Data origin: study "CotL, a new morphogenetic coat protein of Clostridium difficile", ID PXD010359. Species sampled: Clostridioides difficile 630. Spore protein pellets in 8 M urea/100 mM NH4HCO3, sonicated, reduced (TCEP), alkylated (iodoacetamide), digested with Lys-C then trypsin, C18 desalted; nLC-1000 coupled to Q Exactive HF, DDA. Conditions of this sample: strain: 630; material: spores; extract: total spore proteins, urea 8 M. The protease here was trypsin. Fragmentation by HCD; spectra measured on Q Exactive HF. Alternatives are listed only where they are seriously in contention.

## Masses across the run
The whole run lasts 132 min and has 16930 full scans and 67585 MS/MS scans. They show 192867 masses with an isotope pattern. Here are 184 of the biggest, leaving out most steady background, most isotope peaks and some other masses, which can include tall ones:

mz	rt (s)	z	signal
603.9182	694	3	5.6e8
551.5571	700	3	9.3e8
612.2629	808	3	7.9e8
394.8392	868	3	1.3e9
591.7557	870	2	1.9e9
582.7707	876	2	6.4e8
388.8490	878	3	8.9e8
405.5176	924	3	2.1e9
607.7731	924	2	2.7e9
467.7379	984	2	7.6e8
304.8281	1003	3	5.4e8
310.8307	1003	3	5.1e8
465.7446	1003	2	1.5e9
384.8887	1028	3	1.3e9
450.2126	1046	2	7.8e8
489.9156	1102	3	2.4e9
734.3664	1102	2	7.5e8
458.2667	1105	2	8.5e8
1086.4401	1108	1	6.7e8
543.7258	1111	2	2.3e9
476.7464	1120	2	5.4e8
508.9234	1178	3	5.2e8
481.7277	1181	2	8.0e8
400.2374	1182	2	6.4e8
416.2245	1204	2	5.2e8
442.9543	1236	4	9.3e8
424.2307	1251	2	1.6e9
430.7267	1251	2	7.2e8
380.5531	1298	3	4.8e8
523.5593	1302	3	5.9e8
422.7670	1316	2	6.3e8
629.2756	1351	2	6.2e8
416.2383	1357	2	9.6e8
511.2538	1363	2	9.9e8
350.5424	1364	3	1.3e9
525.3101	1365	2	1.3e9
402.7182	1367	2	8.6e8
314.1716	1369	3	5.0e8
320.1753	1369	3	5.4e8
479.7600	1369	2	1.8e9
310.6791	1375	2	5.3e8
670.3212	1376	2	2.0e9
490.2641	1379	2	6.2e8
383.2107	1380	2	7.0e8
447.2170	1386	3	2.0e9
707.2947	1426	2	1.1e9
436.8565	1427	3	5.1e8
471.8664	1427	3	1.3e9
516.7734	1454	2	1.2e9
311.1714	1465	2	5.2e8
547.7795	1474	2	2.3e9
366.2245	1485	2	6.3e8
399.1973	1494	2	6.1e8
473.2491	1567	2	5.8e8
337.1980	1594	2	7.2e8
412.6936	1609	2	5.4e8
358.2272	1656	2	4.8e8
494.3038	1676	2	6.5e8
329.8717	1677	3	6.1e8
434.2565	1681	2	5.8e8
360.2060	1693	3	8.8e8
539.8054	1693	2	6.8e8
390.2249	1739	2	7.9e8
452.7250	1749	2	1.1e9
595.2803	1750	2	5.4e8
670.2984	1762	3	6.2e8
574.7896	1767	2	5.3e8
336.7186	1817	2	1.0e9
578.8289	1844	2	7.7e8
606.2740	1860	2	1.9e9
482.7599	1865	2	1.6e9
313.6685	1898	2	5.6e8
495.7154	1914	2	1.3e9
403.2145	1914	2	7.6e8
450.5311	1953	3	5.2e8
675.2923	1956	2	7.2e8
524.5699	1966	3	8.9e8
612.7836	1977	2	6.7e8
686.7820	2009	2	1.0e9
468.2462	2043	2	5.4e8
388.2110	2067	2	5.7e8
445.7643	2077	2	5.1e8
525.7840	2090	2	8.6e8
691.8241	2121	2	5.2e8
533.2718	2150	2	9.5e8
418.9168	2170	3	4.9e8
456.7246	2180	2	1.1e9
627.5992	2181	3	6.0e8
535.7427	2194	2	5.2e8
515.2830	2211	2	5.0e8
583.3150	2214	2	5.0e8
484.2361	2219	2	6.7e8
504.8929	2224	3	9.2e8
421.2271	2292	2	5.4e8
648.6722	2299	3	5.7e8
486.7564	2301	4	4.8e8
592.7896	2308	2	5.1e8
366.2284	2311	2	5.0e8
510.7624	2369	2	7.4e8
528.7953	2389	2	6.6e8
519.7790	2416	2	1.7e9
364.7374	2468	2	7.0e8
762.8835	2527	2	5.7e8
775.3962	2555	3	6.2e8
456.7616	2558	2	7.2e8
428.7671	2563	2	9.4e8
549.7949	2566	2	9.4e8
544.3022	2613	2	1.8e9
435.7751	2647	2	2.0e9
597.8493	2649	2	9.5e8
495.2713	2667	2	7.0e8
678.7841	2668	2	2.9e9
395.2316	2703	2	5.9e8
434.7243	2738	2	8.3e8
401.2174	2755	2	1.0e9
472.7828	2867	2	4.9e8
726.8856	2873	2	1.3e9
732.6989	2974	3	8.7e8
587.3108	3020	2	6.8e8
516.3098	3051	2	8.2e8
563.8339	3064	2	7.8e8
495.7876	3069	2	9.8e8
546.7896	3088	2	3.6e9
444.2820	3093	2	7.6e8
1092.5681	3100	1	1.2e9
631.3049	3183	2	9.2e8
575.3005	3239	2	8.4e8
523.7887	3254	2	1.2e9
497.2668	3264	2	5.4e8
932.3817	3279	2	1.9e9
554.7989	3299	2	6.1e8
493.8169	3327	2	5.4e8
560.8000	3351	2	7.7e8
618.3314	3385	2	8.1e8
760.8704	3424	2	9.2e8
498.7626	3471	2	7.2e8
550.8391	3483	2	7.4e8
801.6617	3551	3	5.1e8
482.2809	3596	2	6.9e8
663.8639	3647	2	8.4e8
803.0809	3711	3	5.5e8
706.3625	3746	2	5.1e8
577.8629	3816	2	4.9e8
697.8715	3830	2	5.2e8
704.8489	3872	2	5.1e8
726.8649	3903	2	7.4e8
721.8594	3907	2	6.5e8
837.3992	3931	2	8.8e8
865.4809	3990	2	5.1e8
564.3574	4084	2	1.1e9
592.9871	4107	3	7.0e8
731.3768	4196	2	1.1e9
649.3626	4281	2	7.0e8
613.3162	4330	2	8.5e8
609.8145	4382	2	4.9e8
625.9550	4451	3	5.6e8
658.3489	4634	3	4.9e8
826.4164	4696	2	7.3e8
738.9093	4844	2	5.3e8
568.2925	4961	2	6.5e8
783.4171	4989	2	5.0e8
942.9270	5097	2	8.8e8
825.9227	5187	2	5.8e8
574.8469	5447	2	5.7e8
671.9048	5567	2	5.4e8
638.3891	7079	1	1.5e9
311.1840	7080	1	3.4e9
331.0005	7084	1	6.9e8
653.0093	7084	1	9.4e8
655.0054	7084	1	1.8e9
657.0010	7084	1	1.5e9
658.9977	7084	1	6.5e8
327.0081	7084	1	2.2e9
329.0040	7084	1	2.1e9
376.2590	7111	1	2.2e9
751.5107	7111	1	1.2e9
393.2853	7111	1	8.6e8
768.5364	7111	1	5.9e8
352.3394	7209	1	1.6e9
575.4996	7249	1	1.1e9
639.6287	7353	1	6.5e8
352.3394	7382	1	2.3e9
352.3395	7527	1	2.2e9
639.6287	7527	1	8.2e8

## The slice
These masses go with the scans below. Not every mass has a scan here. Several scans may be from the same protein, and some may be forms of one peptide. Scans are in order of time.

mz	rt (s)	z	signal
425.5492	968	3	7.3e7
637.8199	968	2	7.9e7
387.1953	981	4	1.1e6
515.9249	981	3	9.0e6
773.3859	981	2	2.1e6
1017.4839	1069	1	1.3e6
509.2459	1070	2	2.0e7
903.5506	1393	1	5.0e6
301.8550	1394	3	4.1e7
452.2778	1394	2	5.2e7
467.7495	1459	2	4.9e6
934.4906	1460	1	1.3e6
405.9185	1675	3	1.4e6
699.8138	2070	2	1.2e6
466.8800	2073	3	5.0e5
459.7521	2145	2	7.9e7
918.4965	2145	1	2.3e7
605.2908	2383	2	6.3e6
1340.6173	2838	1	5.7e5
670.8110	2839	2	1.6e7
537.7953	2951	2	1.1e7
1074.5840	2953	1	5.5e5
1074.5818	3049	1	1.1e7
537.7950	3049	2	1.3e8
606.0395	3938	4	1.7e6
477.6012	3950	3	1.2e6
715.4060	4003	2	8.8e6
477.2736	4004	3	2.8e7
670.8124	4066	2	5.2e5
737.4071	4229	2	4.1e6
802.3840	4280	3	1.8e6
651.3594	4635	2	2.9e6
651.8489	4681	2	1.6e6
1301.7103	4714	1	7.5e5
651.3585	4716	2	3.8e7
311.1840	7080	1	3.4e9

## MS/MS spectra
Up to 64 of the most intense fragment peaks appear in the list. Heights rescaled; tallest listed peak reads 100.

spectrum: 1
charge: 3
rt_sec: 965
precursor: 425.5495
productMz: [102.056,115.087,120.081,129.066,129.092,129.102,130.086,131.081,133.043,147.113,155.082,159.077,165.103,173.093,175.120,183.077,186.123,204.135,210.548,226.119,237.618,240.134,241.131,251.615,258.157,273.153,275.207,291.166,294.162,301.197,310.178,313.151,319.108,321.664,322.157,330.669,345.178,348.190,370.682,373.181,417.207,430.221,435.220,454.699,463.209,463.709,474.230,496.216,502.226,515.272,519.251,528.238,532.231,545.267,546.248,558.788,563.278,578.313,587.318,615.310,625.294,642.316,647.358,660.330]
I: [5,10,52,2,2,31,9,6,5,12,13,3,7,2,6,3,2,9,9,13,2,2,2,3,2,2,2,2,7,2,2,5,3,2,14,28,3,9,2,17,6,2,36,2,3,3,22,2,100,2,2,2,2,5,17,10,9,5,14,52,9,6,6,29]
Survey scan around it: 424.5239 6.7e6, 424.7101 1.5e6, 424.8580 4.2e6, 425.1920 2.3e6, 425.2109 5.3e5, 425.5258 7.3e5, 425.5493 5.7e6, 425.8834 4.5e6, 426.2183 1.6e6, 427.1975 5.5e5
Annotation: b4 (502.226) | b5 (615.310) | y5 (435.220) | y1-18 (129.102) | y7 (660.330) | y7^2+ (330.669) | a4 (474.230) | y6-17 (546.248) | b3 (373.181) | a5 (587.318) | y7-17^2+ (322.157) | int PQ (226.119) | y1 (147.113) | y1-17 (130.086) | y4 (348.190) | y6 (563.278) | y2 (204.135) | y5-18 (417.207) | y7-18 (642.316) | int PQS (313.151) | immonium E (102.056) | y6-18 (545.267) | b4^2+ (251.615) | b2-17 (241.131) | b2 (258.157) | y2-18 (186.123) | y3 (291.166) | y3-18 (273.153) | y7-18^2+ (321.664)
Top hit: TRDEIPQSGSGK
Match probability: 99%
Close rivals: -

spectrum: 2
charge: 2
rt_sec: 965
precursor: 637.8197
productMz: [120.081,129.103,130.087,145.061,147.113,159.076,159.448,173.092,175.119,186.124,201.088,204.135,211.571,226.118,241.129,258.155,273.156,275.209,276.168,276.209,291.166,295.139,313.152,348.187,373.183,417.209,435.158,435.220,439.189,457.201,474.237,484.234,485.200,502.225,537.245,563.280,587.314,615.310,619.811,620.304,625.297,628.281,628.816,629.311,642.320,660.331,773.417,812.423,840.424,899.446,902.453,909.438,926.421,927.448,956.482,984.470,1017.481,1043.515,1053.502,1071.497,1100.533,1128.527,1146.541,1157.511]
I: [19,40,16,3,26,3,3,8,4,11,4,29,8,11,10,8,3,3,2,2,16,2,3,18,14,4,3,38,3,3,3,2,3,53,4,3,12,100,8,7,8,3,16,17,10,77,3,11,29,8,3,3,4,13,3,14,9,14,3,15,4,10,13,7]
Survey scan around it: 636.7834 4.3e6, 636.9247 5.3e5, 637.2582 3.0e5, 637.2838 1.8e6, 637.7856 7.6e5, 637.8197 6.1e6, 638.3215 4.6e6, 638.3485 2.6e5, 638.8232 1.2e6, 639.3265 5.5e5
Same neutral mass as scan 1, in a different charge state and at about the same time. Recurring here: scan 1's b5, y1, y2, y3, y4, y5, y6 and y7.
Annotation: b5 (615.310) | y7 (660.331) | b4 (502.225) | y1-18 (129.103) | y5 (435.220) | b7 (840.424) | y2 (204.135) | y1 (147.113) | y4 (348.187) | parent-17^2+ (629.311) | y1-17 (130.087) | y3 (291.166) | parent-18^2+ (628.816) | b10 (1071.497) | b3 (373.183) | a10 (1043.515) | b9 (984.470) | b8 (927.448) | a5 (587.314) | a7 (812.423) | int PQ (226.118) | y2-18 (186.124) | b2-17 (241.129) | y7-18 (642.320) | b11 (1128.527) | y10 (1017.481) | b2 (258.155) | y5-18 (417.209) | a11 (1100.533) | int PQSGS (457.201) | b4-17 (485.200) | y6 (563.280) | b8-18 (909.438) | y8 (773.417) | b10-18 (1053.502) | int SG (145.061) | y9 (902.453) | int PQS (313.152) | y3-18 (273.156) | a9 (956.482) | b9-17^2+ (484.234) | int PQS-18 (295.139)
Top hit: TRDEIPQSGSGK
Match probability: 99%
Close rivals: -

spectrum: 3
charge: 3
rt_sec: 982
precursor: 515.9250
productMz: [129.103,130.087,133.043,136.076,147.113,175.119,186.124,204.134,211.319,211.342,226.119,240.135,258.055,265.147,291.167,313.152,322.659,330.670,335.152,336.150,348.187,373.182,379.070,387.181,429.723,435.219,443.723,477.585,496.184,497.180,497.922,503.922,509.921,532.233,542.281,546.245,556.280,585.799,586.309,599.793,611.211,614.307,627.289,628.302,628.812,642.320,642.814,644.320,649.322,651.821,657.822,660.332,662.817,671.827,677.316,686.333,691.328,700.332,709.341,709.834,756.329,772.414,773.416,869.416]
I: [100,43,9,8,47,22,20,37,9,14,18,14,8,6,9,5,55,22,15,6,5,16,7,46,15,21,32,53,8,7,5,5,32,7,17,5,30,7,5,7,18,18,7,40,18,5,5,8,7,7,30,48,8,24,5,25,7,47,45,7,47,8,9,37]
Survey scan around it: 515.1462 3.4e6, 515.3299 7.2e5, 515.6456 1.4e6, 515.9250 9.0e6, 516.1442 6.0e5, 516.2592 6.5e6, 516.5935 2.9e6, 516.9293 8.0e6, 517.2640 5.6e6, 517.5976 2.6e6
Against scan 1, the neutral mass is about 271.13 Da heavier. The peaks in common include scan 1's y1, y2, y3, y4, y5, y7 and y7^2+. Shifted by that mass, divided by the ion's charge: scan 1's b4^2+ to 387.181 (b6^2+ here).
Annotation: y1-18 (129.103) | b5^2+ (322.659) | y13^3+ (477.585) | y7 (660.332) | b13^2+ (700.332) | y1 (147.113) | b6-17 (756.329) | b6^2+ (387.181) | y1-17 (130.087) | b11^2+ (628.302) | b7-17 (869.416) | y2 (204.134) | parent-18^3+ (509.921) | b7^2+ (443.723) | b9^2+ (556.280) | b12^2+ (671.827) | y7^2+ (330.670) | y5 (435.219) | y2-18 (186.124) | int PQ (226.119) | y12-18^2+ (628.812) | b3 (373.182) | y3 (291.167) | y8 (773.416) | b12-18^2+ (662.817) | b5-17 (627.289) | b13-18^2+ (691.328) | b10^2+ (599.793) | b4^2+ (265.147) | y4 (348.187) | y7-18 (642.320) | int PQS (313.152)
Top hit: DRTRDEIPQSGSGK
Match probability: 99%
Close rivals: -

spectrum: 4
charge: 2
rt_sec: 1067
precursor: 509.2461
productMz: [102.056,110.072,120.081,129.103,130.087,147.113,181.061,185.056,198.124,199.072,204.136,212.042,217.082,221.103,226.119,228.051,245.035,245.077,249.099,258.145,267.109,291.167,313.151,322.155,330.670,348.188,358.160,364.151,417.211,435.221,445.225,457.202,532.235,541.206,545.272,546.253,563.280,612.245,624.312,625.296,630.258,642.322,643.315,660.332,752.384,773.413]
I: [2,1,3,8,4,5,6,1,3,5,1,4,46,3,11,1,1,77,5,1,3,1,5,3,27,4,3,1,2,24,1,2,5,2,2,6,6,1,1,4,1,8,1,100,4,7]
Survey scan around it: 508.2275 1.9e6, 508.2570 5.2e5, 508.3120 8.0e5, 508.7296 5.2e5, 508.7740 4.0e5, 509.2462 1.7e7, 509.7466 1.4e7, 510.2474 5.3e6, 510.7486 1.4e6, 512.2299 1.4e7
Compared with scan 2, the neutral mass is about 257.15 Da lighter. The peaks in common include that scan's y1, y2, y3, y4, y5, y6, y7 and y8. Moved by the same mass: scan 2's b4 to 245.077 (b2 here), b5 to 358.160 (b3 here).
Annotation: y7 (660.332) | b2 (245.077) | a2 (217.082) | y7^2+ (330.670) | y5 (435.221) | int PQ (226.119) | y7-18 (642.322) | y1-18 (129.103) | y8 (773.413) | y6 (563.280) | y6-17 (546.253) | y1 (147.113) | int PQS (313.151) | y4 (348.188) | y1-17 (130.087) | int PQ-28 (198.124) | y7-17^2+ (322.155) | b3 (358.160) | immonium E (102.056) | int PQSGS (457.202) | y6-18 (545.272) | y5-18 (417.211) | y3 (291.167) | y2 (204.136)
Top hit: DEIPQSGSGK
Match probability: 99%
Close rivals: -

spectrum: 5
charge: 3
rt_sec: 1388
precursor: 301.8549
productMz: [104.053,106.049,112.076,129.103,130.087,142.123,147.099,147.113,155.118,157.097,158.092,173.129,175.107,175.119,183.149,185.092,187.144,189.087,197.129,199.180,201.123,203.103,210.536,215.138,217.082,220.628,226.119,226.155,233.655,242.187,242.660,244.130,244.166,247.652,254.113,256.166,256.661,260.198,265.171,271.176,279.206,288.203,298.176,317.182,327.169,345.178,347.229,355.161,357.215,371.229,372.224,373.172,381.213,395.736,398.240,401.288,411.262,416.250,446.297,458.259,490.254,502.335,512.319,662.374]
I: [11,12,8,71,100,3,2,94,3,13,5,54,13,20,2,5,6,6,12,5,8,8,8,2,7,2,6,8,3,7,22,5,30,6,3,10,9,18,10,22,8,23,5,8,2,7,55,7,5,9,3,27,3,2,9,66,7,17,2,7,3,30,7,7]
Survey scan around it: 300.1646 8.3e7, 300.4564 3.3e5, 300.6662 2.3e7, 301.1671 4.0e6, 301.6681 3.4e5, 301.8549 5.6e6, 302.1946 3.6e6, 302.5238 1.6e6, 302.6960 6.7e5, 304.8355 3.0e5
Annotation: y1-17 (130.087) | y1 (147.113) | y1-18 (129.103) | y3 (347.229) | y2 (260.198) | y5-18^2+ (265.171) | b4 (458.259) | b2 (242.187) | int KDT (345.178) | y6 (662.374) | b3 (357.215) | int KDT-18 (327.169) | y7^2+ (395.736) | y4 (446.297) | y4-17^2+ (215.138) | b4-18^2+ (220.628)
Top hit: IKDTVSLK
Match probability: 99%
Close rivals: -

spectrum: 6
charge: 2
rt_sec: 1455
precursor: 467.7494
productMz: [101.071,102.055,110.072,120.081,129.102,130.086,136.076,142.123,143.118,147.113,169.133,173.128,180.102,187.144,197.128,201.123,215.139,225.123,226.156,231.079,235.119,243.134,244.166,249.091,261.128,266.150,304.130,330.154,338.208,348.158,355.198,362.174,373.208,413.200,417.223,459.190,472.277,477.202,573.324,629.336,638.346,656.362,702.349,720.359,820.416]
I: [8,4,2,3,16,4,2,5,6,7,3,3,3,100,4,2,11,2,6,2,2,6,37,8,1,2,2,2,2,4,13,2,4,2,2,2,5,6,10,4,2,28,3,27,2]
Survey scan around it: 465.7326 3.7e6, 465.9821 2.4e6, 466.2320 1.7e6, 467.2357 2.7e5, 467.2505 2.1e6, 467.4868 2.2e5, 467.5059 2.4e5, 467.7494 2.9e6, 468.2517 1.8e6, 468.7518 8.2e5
Annotation: a2 (187.144) | y2 (244.166) | y6-64 (656.362) | y6 (720.359) | y1-18 (129.102) | y3-18 (355.198) | b2 (215.139) | y5 (573.324) | int M(+15.99)T (249.091) | y1 (147.113) | y2-18 (226.156) | int M(+15.99)TVE (477.202) | y4 (472.277) | y1-17 (130.086) | immonium E (102.055) | b2-18 (197.128) | int M(+15.99)TV (348.158) | y3 (373.208) | y6-18 (702.349) | int TV-28 (173.128) | int M(+15.99)T-18 (231.079) | b3 (362.174) | int TV (201.123) | y7^2+ (417.223) | int IM(+15.99) (261.128)
Top hit: TIM(+15.99)TVEPK
Match probability: 99%
Close rivals: -

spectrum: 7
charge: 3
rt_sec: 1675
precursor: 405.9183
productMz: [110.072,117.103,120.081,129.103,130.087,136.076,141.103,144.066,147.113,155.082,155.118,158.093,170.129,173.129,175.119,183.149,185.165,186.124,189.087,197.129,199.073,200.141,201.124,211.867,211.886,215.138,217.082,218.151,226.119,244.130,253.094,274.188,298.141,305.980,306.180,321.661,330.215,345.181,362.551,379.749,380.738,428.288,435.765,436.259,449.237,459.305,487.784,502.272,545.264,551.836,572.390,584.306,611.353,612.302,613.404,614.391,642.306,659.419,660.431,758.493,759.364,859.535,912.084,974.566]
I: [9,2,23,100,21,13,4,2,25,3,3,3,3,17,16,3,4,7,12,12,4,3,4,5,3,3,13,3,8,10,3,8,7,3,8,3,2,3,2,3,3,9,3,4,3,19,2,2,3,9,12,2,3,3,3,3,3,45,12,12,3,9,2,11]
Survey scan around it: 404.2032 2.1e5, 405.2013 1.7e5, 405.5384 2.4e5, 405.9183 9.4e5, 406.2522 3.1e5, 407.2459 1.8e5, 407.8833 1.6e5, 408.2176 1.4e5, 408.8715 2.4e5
Compared with scan 5, this peptide measures about 312.19 Da heavier. Shifted by that mass: scan 5's y1 to 459.305 (y3 here), y2 to 572.390 (y4 here), y3 to 659.419 (y5 here), y4 to 758.493 (y6 here), y6 to 974.566 (y8 here).
Annotation: y5 (659.419) | y3 (459.305) | y1 (175.119) | y6 (758.493) | y4 (572.390) | y8 (974.566) | y9^2+ (551.836) | y7 (859.535) | y2 (274.188) | y1-17 (158.093) | y6^2+ (379.749) | int KDT (345.181) | y8^2+ (487.784) | y5^2+ (330.215)
Top hit: IKDTVSLK(+57.02)VR
Match probability: 90%
Close rivals: -

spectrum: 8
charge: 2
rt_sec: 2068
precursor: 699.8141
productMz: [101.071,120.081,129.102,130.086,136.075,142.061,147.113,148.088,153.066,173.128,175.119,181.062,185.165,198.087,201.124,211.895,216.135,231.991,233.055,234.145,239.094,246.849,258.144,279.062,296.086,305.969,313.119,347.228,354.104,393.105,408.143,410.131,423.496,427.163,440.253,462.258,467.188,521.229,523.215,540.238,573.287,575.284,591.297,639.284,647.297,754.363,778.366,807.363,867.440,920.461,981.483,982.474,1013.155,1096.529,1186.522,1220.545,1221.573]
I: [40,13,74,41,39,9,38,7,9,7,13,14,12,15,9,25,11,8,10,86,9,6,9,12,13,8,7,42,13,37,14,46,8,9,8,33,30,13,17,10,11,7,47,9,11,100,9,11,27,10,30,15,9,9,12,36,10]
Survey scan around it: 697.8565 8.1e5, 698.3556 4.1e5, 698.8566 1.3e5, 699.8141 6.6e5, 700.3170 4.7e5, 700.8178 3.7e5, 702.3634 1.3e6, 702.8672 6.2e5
Annotation: y6 (754.363) | y2 (234.145) | y1-18 (129.102) | y5 (591.297) | y3 (347.228) | y1-17 (130.086) | immonium Y (136.075) | y1 (147.113) | y4 (462.258) | y8 (981.483) | y7 (867.440) | y2-18 (216.135) | y5-18 (573.287) | int IS (201.124) | int IS-28 (173.128)
Top hit: (+42.01)-M(+15.99)NNNIYEDISK
Match probability: 99%
Close rivals: -

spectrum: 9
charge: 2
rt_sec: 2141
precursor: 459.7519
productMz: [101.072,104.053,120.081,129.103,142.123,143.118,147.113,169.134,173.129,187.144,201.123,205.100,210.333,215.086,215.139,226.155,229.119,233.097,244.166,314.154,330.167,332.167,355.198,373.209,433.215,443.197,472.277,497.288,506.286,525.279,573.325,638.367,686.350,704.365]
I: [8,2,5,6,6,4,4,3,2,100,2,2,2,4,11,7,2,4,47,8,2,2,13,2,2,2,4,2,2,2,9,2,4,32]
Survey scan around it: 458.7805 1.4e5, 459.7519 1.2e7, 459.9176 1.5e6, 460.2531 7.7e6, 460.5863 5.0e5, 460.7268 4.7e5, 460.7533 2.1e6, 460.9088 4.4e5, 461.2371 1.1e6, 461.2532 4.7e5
Relative to scan 6, this peptide measures about 16.00 Da lighter. Shared peaks include that scan's b2, y1, y2, y3, y4 and y5. Moved by the same mass: scan 6's y6 to 704.365.
Annotation: a2 (187.144) | y2 (244.166) | y6 (704.365) | y3-18 (355.198) | b2 (215.139) | y5 (573.325) | int MTV-18 (314.154) | y2-18 (226.155) | y1-18 (129.103) | y1 (147.113) | y6-18 (686.350) | int MT-18 (215.086) | y4 (472.277) | int MT (233.097) | immonium M (104.053) | int TVE (330.167) | y3 (373.209) | int TV-28 (173.129) | int MT-28 (205.100) | int VE (229.119) | int TV (201.123) | int MTV (332.167)
Top hit: TIMTVEPK
Match probability: 99%
Close rivals: -

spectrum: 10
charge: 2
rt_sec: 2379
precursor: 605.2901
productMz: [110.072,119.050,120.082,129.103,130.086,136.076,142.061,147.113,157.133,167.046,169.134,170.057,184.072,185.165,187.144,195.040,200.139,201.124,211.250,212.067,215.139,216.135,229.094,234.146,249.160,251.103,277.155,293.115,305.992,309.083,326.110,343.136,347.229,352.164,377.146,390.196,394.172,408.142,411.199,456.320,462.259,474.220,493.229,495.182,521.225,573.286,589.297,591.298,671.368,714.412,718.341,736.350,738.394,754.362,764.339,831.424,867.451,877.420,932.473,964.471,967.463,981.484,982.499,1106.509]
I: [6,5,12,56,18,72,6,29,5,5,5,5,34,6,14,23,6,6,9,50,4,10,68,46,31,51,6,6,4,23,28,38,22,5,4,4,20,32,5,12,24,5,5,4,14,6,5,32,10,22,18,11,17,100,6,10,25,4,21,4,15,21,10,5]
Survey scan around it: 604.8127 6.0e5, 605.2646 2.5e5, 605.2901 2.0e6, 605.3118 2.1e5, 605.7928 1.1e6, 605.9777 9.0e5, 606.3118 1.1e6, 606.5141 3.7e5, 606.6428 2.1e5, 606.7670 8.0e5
Compared with scan 8, the neutral mass is about 189.05 Da lighter. Recurring here: scan 8's y1, y2, y3, y4, y5, y6, y7 and y8.
Annotation: y6 (754.362) | immonium Y (136.076) | b2 (229.094) | y1-18 (129.103) | b2-17 (212.067) | y2 (234.146) | b3 (343.136) | int YED (408.142) | y5 (591.298) | int IY-28 (249.160) | y1 (147.113) | b3-17 (326.110) | y7 (867.451) | y4 (462.259) | y3 (347.229) | y8 (981.484) | y1-17 (130.086) | int IYED (521.225) | y6-18 (736.350) | y2-18 (216.135) | int IY (277.155) | int YE (293.115) | y5-18 (573.286) | int IS (201.124) | y8-17 (964.471)
Top hit: NNNIYEDISK
Match probability: 99%
Close rivals: -

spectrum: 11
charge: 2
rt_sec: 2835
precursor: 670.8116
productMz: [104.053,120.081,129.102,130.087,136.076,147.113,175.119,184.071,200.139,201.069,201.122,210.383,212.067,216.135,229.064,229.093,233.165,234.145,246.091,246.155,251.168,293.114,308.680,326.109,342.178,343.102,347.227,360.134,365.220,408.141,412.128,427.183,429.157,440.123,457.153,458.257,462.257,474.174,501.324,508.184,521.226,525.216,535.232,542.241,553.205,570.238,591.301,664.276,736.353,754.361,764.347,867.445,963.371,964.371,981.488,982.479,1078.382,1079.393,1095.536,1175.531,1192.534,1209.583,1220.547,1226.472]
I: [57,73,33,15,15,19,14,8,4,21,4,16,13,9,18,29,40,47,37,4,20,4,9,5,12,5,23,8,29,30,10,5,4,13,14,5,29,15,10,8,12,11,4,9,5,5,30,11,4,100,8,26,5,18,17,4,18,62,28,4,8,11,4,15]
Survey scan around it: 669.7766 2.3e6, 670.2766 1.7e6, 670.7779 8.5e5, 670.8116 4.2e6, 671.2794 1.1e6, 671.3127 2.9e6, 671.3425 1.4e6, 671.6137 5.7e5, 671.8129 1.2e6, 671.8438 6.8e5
Relative to scan 10, this peptide measures about 131.04 Da heavier. Recurring here: that scan's y1, y2, y3, y4, y5, y6, y7 and y8. Shifted by that mass: scan 10's b2 to 360.134 (b3 here), b3 to 474.174 (b4 here).
Annotation: y6 (754.361) | immonium M (104.053) | y2 (234.145) | b2 (246.091) | y1-18 (129.102) | y5 (591.301) | int YED (408.141) | y4 (462.257) | int NN (229.093) | y9 (1095.536) | y7 (867.445) | y3 (347.227) | y1 (147.113) | b2-17 (229.064) | y8 (981.488) | immonium Y (136.076) | y1-17 (130.087) | b4 (474.174) | b4-17 (457.153) | int NNI (342.178) | int IYED (521.226) | y10 (1209.583) | y2-18 (216.135) | b3 (360.134) | y10-17 (1192.534) | b5-17 (570.238) | b3-17 (343.102) | int IS (201.122) | y6-18 (736.353) | int YE (293.114)
Top hit: MNNNIYEDISK
Match probability: 99%
Close rivals: -

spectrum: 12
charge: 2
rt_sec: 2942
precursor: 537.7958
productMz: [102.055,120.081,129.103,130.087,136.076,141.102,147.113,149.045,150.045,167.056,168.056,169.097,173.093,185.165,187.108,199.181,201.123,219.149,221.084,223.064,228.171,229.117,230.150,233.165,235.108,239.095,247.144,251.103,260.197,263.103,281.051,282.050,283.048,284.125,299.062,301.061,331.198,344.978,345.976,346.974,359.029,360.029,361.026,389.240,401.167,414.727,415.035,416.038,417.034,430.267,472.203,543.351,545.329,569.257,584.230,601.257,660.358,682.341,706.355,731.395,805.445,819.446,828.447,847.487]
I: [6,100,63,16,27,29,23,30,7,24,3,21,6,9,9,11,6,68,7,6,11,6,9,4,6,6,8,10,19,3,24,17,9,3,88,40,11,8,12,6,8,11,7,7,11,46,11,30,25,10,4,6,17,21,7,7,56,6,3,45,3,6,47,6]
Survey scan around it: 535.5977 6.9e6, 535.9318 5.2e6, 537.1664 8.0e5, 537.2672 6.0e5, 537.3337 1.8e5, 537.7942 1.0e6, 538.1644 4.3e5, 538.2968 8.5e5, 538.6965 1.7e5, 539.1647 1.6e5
Annotation: immonium F (120.081) | a2 (219.149) | y1-18 (129.103) | y6 (660.358) | y8 (828.447) | y8^2+ (414.727) | y7 (731.395) | y1 (147.113) | int PADGVE (569.257) | y2 (260.197) | y5 (545.329) | y1-17 (130.087) | int DGVE (401.167) | b2 (247.144) | y3 (389.240) | immonium E (102.055) | int PAD (284.125)
Top hit: FVPADGVEIK
Match probability: 99%
Close rivals: -

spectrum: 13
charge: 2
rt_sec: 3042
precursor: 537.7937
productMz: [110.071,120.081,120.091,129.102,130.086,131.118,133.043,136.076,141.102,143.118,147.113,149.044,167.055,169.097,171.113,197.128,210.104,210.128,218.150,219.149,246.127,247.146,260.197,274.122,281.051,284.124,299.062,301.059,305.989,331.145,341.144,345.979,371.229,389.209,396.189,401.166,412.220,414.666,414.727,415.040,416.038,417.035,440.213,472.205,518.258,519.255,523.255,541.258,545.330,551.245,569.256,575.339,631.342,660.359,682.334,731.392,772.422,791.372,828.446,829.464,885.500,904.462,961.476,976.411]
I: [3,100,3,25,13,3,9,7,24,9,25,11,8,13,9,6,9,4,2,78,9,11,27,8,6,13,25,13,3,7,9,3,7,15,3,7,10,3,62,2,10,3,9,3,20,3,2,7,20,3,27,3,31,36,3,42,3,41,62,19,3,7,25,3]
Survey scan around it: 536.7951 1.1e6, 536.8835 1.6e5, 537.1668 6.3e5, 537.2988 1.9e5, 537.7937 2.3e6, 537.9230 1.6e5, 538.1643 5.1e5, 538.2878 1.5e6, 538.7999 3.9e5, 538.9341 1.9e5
The same precursor as scan 12, but 2 min later. Shared peaks include that scan's b2, y1, y2, y5, y6, y7, y8 and y8^2+.
Annotation: immonium F (120.081) | a2 (219.149) | y8 (828.446) | y8^2+ (414.727) | y7 (731.392) | y6 (660.359) | y2 (260.197) | int PADGVE (569.256) | y1 (147.113) | y1-18 (129.102) | int PA-28 (141.102) | y5 (545.330) | int PA (169.097) | int PAD (284.124) | y1-17 (130.086) | b2 (247.146) | int PADG (341.144) | int PADGV (440.213) | y3-18 (371.229) | int DGVE (401.166) | int VP (197.128)
Top hit: FVPADGVEIK
Match probability: 99%
Close rivals: -
Another precursor seems to contribute: LGLC(+57.02)LEGGGAK (2+, m/z 537.79): b2 (171.113) | y2 (218.150) | y6 (518.258) | y7 (631.342) | y8 (791.372) | y9 (904.462) | y10 (961.476)

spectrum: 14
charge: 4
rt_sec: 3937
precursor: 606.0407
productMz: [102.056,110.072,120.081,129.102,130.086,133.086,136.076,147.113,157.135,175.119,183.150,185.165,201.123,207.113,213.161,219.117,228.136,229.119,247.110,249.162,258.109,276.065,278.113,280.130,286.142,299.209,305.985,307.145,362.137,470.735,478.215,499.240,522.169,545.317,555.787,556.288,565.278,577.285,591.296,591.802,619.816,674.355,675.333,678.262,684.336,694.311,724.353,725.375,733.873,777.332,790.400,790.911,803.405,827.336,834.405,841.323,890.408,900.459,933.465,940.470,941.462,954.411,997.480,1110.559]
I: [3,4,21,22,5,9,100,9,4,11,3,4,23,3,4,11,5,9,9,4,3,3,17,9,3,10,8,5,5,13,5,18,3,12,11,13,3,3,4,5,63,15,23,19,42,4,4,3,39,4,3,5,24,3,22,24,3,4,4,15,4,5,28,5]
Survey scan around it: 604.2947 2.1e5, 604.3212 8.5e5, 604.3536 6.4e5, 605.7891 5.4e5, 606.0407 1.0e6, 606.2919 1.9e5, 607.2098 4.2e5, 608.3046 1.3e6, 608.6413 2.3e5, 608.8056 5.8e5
Annotation: immonium Y (136.076) | y12^2+ (619.816) | y13^2+ (684.336) | y14^2+ (733.873) | y9 (997.480) | y7 (803.405) | b7 (841.323) | y13-18^2+ (675.333) | int VE-28 (201.123) | b6 (678.262) | y9^2+ (499.240) | y8 (940.470) | y6 (674.355) | y10^2+ isotope (556.288) | y8^2+ (470.735) | y5 (545.317) | y1 (175.119) | y10^2+ (555.787) | a2 (219.117) | int VE (229.119) | b2 (247.110) | y11^2+ isotope (591.802) | b3 (362.137) | y10 (1110.559) | b8 (954.411) | y11^2+ (591.296) | int IV-28 (185.165) | y17^2+ (900.459) | immonium H (110.072) | y18-17^2+ (941.462) | int IV (213.161) | int VEG (286.142) | b8-64 (890.408) | immonium E (102.056) | y15^2+ (790.400) | int EGA (258.109) | b4 (522.169) | int DC(+57.02) (276.065)
Top hit: M(+15.99)VDC(+57.02)VGYIVEGALGHEEGGKQR via the M+1 peak
Match probability: 99%
Close rivals: -

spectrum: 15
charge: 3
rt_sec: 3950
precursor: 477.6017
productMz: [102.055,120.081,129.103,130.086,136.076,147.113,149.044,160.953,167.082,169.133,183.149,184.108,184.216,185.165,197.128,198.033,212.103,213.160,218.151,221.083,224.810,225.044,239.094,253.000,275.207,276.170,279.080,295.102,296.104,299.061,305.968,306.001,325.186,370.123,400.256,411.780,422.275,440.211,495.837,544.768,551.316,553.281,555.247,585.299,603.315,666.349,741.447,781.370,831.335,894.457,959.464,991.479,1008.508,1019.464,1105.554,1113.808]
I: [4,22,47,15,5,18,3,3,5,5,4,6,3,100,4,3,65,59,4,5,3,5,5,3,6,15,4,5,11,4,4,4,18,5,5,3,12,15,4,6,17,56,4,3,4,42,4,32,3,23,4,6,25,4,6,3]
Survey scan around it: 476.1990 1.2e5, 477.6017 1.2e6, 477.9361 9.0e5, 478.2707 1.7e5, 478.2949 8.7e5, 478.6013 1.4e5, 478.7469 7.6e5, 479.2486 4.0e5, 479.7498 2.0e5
Annotation: a2 (185.165) | int PN (212.103) | b2 (213.160) | y9^2+ (553.281) | y1-18 (129.103) | y5 (666.349) | y6 (781.370) | y8 (1008.508) | y7 (894.457) | immonium F (120.081) | y1 (147.113) | int IPN (325.186) | y4 (551.316) | int PNID (440.211) | y1-17 (130.086) | int FK (276.170) | y3 (422.275) | y9 (1105.554) | int PN-28 (184.108) | y9-17^2+ (544.768) | y8-17 (991.479) | y2 (275.207) | immonium E (102.055)
Top hit: LVIPNIDN(+0.98)EFKK
Match probability: 99%
Close rivals: -

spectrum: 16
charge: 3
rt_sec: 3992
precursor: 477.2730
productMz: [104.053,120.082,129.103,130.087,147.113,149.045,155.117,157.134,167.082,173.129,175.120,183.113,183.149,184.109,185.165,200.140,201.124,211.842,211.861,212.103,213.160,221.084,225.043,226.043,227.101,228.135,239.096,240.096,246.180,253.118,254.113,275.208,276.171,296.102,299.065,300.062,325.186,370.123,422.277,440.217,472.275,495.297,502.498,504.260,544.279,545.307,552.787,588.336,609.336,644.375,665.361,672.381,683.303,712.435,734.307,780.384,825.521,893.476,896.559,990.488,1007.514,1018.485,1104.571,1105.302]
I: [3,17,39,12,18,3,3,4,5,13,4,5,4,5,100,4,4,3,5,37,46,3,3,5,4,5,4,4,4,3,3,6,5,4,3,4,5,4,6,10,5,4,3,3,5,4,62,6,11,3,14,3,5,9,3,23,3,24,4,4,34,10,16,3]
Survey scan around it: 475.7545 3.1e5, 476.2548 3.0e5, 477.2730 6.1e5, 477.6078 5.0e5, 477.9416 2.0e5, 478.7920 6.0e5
Against scan 15, this peptide measures about 0.99 Da lighter. The peaks in common include scan 15's b2, y1, y2 and y3. Shifted by that mass: that scan's y5 to 665.361, y6 to 780.384, y7 to 893.476, y8 to 1007.514, y9 to 1104.571.
Annotation: a2 (185.165) | y9^2+ (552.787) | b2 (213.160) | y1-18 (129.103) | int PN (212.103) | y8 (1007.514) | y7 (893.476) | y6 (780.384) | y1 (147.113) | immonium F (120.082) | y9 (1104.571) | y5 (665.361) | y1-17 (130.087) | y10^2+ (609.336) | int PNID (440.217) | y2 (275.208) | y3 (422.277) | int PNIDNE (683.303) | int IPN (325.186) | int PN-28 (184.109) | int NI (228.135) | y9-17^2+ (544.279) | int FK (276.171) | y8-17 (990.488) | int NI-28 (200.140) | y8^2+ (504.260)
Top hit: LVIPNIDNEFKK
Match probability: 99%
Close rivals: -

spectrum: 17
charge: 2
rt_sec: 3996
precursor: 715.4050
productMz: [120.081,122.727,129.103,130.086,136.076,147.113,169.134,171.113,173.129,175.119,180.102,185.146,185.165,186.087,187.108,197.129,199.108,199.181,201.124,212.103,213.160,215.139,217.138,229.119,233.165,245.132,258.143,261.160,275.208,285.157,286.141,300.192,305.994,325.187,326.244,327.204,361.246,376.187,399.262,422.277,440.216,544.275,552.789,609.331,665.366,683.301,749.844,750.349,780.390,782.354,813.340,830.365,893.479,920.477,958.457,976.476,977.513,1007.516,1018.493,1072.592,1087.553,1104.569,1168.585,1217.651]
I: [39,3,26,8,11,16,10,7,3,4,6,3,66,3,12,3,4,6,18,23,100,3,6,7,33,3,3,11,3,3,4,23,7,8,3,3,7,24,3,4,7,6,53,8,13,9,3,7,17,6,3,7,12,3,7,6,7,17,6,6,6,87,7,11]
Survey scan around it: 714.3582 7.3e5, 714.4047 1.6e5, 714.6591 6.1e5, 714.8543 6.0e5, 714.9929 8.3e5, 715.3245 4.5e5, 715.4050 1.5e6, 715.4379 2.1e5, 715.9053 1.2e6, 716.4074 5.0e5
The same neutral mass as scan 16, in a different charge state and at about the same time. Shared peaks include that scan's y3, y5, y6, y7, y8, y9, y9^2+ and y10^2+.
Annotation: b2 (213.160) | y9 (1104.569) | a2 (185.165) | y9^2+ (552.789) | immonium F (120.081) | y1-18 (129.103) | int PN (212.103) | int ID-28 (201.124) | y6 (780.390) | y8 (1007.516) | y1 (147.113) | y5 (665.366) | y7 (893.479) | y10 (1217.651) | int PNIDNE (683.301) | y1-17 (130.086) | y10^2+ (609.331) | int IPN (325.187) | int ID (229.119) | int PNID (440.216) | y9-17 (1087.553) | y9-17^2+ (544.275) | y3 (422.277) | b3 (326.244) | y2 (275.208)
Top hit: LVIPNIDNEFKK
Match probability: 99%
Close rivals: -

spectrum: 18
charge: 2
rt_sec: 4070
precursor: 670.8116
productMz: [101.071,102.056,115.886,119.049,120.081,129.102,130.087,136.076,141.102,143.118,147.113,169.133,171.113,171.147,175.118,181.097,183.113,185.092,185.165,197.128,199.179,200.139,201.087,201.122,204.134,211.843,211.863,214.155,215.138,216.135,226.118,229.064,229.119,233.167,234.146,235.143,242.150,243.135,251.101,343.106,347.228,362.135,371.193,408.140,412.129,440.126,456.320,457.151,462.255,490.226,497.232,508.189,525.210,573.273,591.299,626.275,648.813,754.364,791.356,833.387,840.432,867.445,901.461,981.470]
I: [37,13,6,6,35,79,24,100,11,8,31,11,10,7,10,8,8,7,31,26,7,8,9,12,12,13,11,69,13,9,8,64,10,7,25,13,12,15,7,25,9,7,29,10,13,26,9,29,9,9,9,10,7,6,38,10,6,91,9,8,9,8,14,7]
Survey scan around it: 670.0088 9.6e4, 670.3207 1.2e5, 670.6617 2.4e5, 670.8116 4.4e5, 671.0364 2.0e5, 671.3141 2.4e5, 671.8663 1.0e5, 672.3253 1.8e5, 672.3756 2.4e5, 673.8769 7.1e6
Same precursor as scan 11, but 21 min later. Recurring here: that scan's y1, y2, y3, y4, y5, y6 and y7.
Annotation: immonium Y (136.076) | y6 (754.364) | y1-18 (129.102) | b2-17 (229.064) | y5 (591.299) | y1 (147.113) | b4-17 (457.151) | b3-17 (343.106) | y2 (234.146) | y1-17 (130.087) | immonium E (102.056) | int YED (408.140) | y2-18 (216.135) | y3 (347.228) | y4 (462.255) | y7 (867.445)
Top hit: MNNNIYEDISK
Match probability: 99%
Close rivals: -

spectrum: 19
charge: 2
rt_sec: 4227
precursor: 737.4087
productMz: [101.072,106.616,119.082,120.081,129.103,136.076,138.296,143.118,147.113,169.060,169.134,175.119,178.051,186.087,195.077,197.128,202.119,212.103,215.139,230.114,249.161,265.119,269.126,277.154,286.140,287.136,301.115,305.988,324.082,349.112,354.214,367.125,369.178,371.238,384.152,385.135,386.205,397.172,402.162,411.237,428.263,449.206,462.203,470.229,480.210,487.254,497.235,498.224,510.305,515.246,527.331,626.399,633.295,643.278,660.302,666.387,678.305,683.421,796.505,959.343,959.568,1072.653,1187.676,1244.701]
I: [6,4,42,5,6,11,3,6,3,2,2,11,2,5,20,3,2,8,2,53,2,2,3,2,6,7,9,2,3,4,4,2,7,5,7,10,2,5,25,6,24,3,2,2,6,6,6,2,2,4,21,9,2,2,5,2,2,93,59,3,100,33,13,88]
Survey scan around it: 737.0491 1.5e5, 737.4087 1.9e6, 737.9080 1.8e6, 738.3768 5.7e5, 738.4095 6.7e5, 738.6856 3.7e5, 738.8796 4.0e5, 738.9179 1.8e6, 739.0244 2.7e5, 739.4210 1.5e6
Annotation: y9 (959.568) | y7 (683.421) | y12 (1244.701) | y8 (796.505) | b2 (230.114) | y10 (1072.653) | b4 (402.162) | y4 (428.263) | y5 (527.331) | y11 (1187.676) | y1 (175.119) | immonium Y (136.076) | b4-17 (385.135) | y6 (626.399) | int QGD (301.115) | b2-18 (212.103) | b4-18 (384.152) | b3 (287.136) | y4-17 (411.237) | a5 (487.254) | b5-18 (497.235) | immonium Q (101.072) | int GDI (286.140) | b6-18 (660.302) | int QG (186.087) | y3 (371.238) | b5 (515.246) | y3-17 (354.214) | int PV (197.128) | int GDIY (449.206) | b3-18 (269.126) | a2 (202.119) | int IY (277.154) | y5-17 (510.305) | b6 (678.305) | b5-17 (498.224) | int IY-28 (249.161) | y7-17 (666.387) | int PV-28 (169.134)
Top hit: TQGDIYIGVVGPVR
Match probability: 99%
Close rivals: -

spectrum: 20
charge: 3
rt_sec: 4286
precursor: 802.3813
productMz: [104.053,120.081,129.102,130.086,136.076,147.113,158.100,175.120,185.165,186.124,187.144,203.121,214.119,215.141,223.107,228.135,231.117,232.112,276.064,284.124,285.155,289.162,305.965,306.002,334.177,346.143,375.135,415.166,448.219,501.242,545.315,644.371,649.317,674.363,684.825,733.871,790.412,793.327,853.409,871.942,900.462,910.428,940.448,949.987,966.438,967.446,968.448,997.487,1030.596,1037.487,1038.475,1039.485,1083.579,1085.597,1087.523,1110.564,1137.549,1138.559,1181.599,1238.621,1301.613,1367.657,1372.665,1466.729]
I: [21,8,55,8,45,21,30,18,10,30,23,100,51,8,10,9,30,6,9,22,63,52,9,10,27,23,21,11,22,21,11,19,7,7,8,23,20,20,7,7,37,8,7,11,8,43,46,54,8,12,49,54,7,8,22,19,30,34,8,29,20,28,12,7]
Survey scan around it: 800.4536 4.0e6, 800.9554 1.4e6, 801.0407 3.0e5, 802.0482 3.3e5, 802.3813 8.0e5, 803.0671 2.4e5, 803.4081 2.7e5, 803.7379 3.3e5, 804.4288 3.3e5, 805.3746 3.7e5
Annotation: a2 (203.121) | y9 (997.487) | immonium Y (136.076) | y17^2+ (900.462) | b2 (231.117) | y12 (1238.621) | y13 (1367.657) | int GYI (334.177) | y14^2+ (733.871) | b3 (346.143) | y20^2+ (1087.523) | int VDC(+57.02) (375.135) | immonium M (104.053) | y15^2+ (790.412) | y10 (1110.564) | y1 (175.120) | b9 (1037.487) | y5 (545.315) | y18^2+ (949.987) | y11 (1181.599) | y8 (940.448) | y14 (1466.729) | y6 (674.363) | y16^2+ (871.942)
Top hit: MVDC(+57.02)VGYIVEGALGHEEGGKQR via the M+1 peak
Match probability: 99%
Close rivals: -

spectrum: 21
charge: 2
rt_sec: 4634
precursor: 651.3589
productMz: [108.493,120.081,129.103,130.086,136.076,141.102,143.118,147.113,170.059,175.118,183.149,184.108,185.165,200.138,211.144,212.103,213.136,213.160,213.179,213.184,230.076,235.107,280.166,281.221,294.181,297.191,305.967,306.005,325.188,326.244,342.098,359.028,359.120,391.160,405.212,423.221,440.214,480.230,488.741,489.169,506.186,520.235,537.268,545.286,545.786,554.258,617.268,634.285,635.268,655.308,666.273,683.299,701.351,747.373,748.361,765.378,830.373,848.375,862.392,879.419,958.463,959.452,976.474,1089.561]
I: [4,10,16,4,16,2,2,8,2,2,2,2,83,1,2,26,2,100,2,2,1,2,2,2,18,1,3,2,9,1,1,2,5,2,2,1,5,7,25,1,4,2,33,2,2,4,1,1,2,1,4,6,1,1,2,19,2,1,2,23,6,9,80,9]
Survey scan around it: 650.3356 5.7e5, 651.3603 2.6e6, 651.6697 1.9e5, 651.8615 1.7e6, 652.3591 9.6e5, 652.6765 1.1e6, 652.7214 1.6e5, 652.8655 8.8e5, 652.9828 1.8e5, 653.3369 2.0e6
Compared with scan 17, this peptide measures about 128.09 Da lighter. The peaks in common include scan 17's b2, b3 and y1. Shifted by that mass: that scan's y3 to 294.181 (y2 here), y5 to 537.268 (y4 here), y7 to 765.378 (y6 here), y8 to 879.419 (y7 here), y9 to 976.474 (y8 here).
Annotation: b2 (213.160) | a2 (185.165) | y8 (976.474) | y4 (537.268) | int PN (212.103) | y8^2+ (488.741) | y7 (879.419) | y6 (765.378) | y2 (294.181) | y1-18 (129.103) | immonium F (120.081) | y8-17 (959.452) | int IPN (325.188) | y9 (1089.561) | y1 (147.113) | y8-17^2+ (480.230) | int PNIDNE (683.299) | y8-18 (958.463) | int DNE (359.120) | y7^2+ (440.214) | int PNIDN (554.258) | y1-17 (130.086) | int DNEF (506.186) | y7-17 (862.392) | y3-18 (405.212) | int PN-28 (184.108) | y5-17 (635.268) | int NEF (391.160) | y4-17 (520.235) | y9^2+ isotope (545.786) | int IP (211.144) | int IP-28 (183.149) | y9^2+ (545.286) | b3 (326.244) | y5-18 (634.285) | y3 (423.221) | y6-18 (747.373) | int DN (230.076)
Top hit: LVIPNIDNEFK
Match probability: 99%
Close rivals: -

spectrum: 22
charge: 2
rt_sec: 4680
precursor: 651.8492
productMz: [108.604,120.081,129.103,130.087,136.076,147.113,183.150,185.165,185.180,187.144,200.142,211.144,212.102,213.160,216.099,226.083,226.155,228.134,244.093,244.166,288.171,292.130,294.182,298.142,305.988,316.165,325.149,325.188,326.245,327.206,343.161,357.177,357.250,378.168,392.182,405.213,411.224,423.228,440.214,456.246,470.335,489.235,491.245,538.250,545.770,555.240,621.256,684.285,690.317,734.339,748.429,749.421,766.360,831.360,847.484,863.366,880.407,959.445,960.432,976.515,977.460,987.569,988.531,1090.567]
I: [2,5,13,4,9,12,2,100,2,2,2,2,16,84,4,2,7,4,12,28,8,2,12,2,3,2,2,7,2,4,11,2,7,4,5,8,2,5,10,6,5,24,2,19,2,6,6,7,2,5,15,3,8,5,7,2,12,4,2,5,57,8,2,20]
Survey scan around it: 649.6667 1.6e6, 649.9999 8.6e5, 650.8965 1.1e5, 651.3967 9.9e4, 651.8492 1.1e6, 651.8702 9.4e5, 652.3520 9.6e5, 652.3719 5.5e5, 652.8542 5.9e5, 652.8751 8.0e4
Against scan 21, this peptide measures about 0.98 Da heavier. Recurring here: scan 21's b2, b3, y1, y2 and y3. Moved by the same mass, divided by the ion's charge: that scan's y4 to 538.250, y6 to 766.360, y7 to 880.407, y8 to 977.460, y8^2+ to 489.235.
Annotation: a2 (185.165) | b2 (213.160) | y8 (977.460) | y8^2+ (489.235) | y4 (538.250) | int PN (212.102) | b7-17 (748.429) | y1-18 (129.103) | y7 (880.407) | y1 (147.113) | y2 (294.182) | int NID (343.161) | int PNID (440.214) | y6 (766.360) | y3-18 (405.213) | int IPN (325.188) | int PNIDN(+0.98)E (684.285) | int PNIDN(+0.98) (555.240) | immonium F (120.081) | y3 (423.228) | int NI (228.134) | y8-18 (959.445) | y1-17 (130.087) | y8-17 (960.432) | int NI-28 (200.142) | int IP-28 (183.150) | b3 (326.245) | y9^2+ (545.770) | int IP (211.144)
Top hit: LVIPNIDN(+0.98)EFK
Match probability: 99%
Close rivals: -

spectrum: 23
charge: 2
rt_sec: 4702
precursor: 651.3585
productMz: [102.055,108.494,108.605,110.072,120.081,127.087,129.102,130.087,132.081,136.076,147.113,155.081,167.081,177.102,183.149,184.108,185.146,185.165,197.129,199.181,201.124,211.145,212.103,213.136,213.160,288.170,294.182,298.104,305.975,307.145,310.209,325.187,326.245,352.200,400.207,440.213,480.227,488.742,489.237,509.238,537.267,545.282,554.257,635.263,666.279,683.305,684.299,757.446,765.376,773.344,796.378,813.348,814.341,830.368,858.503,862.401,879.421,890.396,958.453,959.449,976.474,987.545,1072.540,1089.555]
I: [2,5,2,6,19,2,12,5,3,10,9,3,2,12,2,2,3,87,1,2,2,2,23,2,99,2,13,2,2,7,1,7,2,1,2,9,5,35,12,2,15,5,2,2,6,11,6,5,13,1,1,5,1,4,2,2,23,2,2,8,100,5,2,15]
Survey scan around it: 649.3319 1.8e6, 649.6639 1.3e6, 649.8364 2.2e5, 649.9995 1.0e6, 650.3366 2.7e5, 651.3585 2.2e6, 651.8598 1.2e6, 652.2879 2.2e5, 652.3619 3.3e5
Same precursor as scan 21. Shared peaks include scan 21's y4, y6, y7, y7^2+, y8, y8^2+, y9 and y9^2+.
Annotation: y8 (976.474) | b2 (213.160) | a2 (185.165) | y8^2+ (488.742) | int PN (212.103) | y7 (879.421) | immonium F (120.081) | y4 (537.267) | y9 (1089.555) | y6 (765.376) | y2 (294.182) | y1-18 (129.102) | int PNIDNE (683.305) | y1 (147.113) | y7^2+ (440.213) | y8-17 (959.449) | int IPN (325.187) | y8-17^2+ (480.227) | y9^2+ (545.282) | y1-17 (130.087) | y7-17 (862.401) | int PN-28 (184.108) | int PNIDN (554.257) | int IP-28 (183.149) | y5-17 (635.263) | y8-18 (958.453) | immonium E (102.055) | int IP (211.145) | b3 (326.245) | y9-17 (1072.540)
Top hit: LVIPNIDNEFK
Match probability: 99%
Close rivals: -

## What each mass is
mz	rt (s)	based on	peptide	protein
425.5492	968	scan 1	TRDEIPQSGSGK	spoIVA
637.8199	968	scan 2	TRDEIPQSGSGK	spoIVA
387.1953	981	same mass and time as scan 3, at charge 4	DRTRDEIPQSGSGK	spoIVA
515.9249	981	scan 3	DRTRDEIPQSGSGK	spoIVA
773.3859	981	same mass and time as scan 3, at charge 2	DRTRDEIPQSGSGK	spoIVA
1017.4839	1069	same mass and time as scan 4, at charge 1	DEIPQSGSGK	spoIVA
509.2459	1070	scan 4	DEIPQSGSGK	spoIVA
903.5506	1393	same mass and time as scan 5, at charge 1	IKDTVSLK	spoIVA
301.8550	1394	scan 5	IKDTVSLK	spoIVA
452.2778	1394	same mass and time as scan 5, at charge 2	IKDTVSLK	spoIVA
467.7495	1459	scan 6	TIM(+15.99)TVEPK	spoIVA
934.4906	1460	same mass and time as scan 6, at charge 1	TIM(+15.99)TVEPK	spoIVA
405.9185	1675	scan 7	IKDTVSLK(+57.02)VR	spoIVA
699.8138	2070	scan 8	(+42.01)-M(+15.99)NNNIYEDISK	spoIVA
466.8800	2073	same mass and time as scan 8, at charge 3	(+42.01)-M(+15.99)NNNIYEDISK	spoIVA
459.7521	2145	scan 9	TIMTVEPK	spoIVA
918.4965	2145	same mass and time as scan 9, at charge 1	TIMTVEPK	spoIVA
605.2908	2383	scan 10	NNNIYEDISK	spoIVA
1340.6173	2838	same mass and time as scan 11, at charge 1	MNNNIYEDISK	spoIVA
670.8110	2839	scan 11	MNNNIYEDISK	spoIVA
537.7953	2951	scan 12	FVPADGVEIK	spoIVA
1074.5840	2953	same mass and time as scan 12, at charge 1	FVPADGVEIK	spoIVA
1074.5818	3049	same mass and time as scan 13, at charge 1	FVPADGVEIK	spoIVA
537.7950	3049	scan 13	FVPADGVEIK	spoIVA
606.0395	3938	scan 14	M(+15.99)VDC(+57.02)VGYIVEGALGHEEGGKQR via the M+1 peak	spoIVA
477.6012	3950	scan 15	LVIPNIDN(+0.98)EFKK	spoIVA
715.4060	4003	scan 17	LVIPNIDNEFKK	spoIVA
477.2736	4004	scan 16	LVIPNIDNEFKK	spoIVA
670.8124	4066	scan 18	MNNNIYEDISK	spoIVA
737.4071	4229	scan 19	TQGDIYIGVVGPVR	spoIVA
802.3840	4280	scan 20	MVDC(+57.02)VGYIVEGALGHEEGGKQR via the M+1 peak	spoIVA
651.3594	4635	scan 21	LVIPNIDNEFK	spoIVA
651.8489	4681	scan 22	LVIPNIDN(+0.98)EFK	spoIVA
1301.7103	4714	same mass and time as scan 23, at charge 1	LVIPNIDNEFK	spoIVA
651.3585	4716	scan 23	LVIPNIDNEFK	spoIVA
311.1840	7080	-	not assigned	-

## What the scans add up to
- Scans 1, 2, 3, 4, 5, 6, 7, 8, 9, 10, 11, 12, 13, 14, 15, 16, 17, 18, 19, 20, 21, 22 and 23: 13 peptides of Stage IV sporulation protein A (spoIVA, Q182W3). These scans cover residues 1-11, 13-26 and 40-115 of its 491 residues.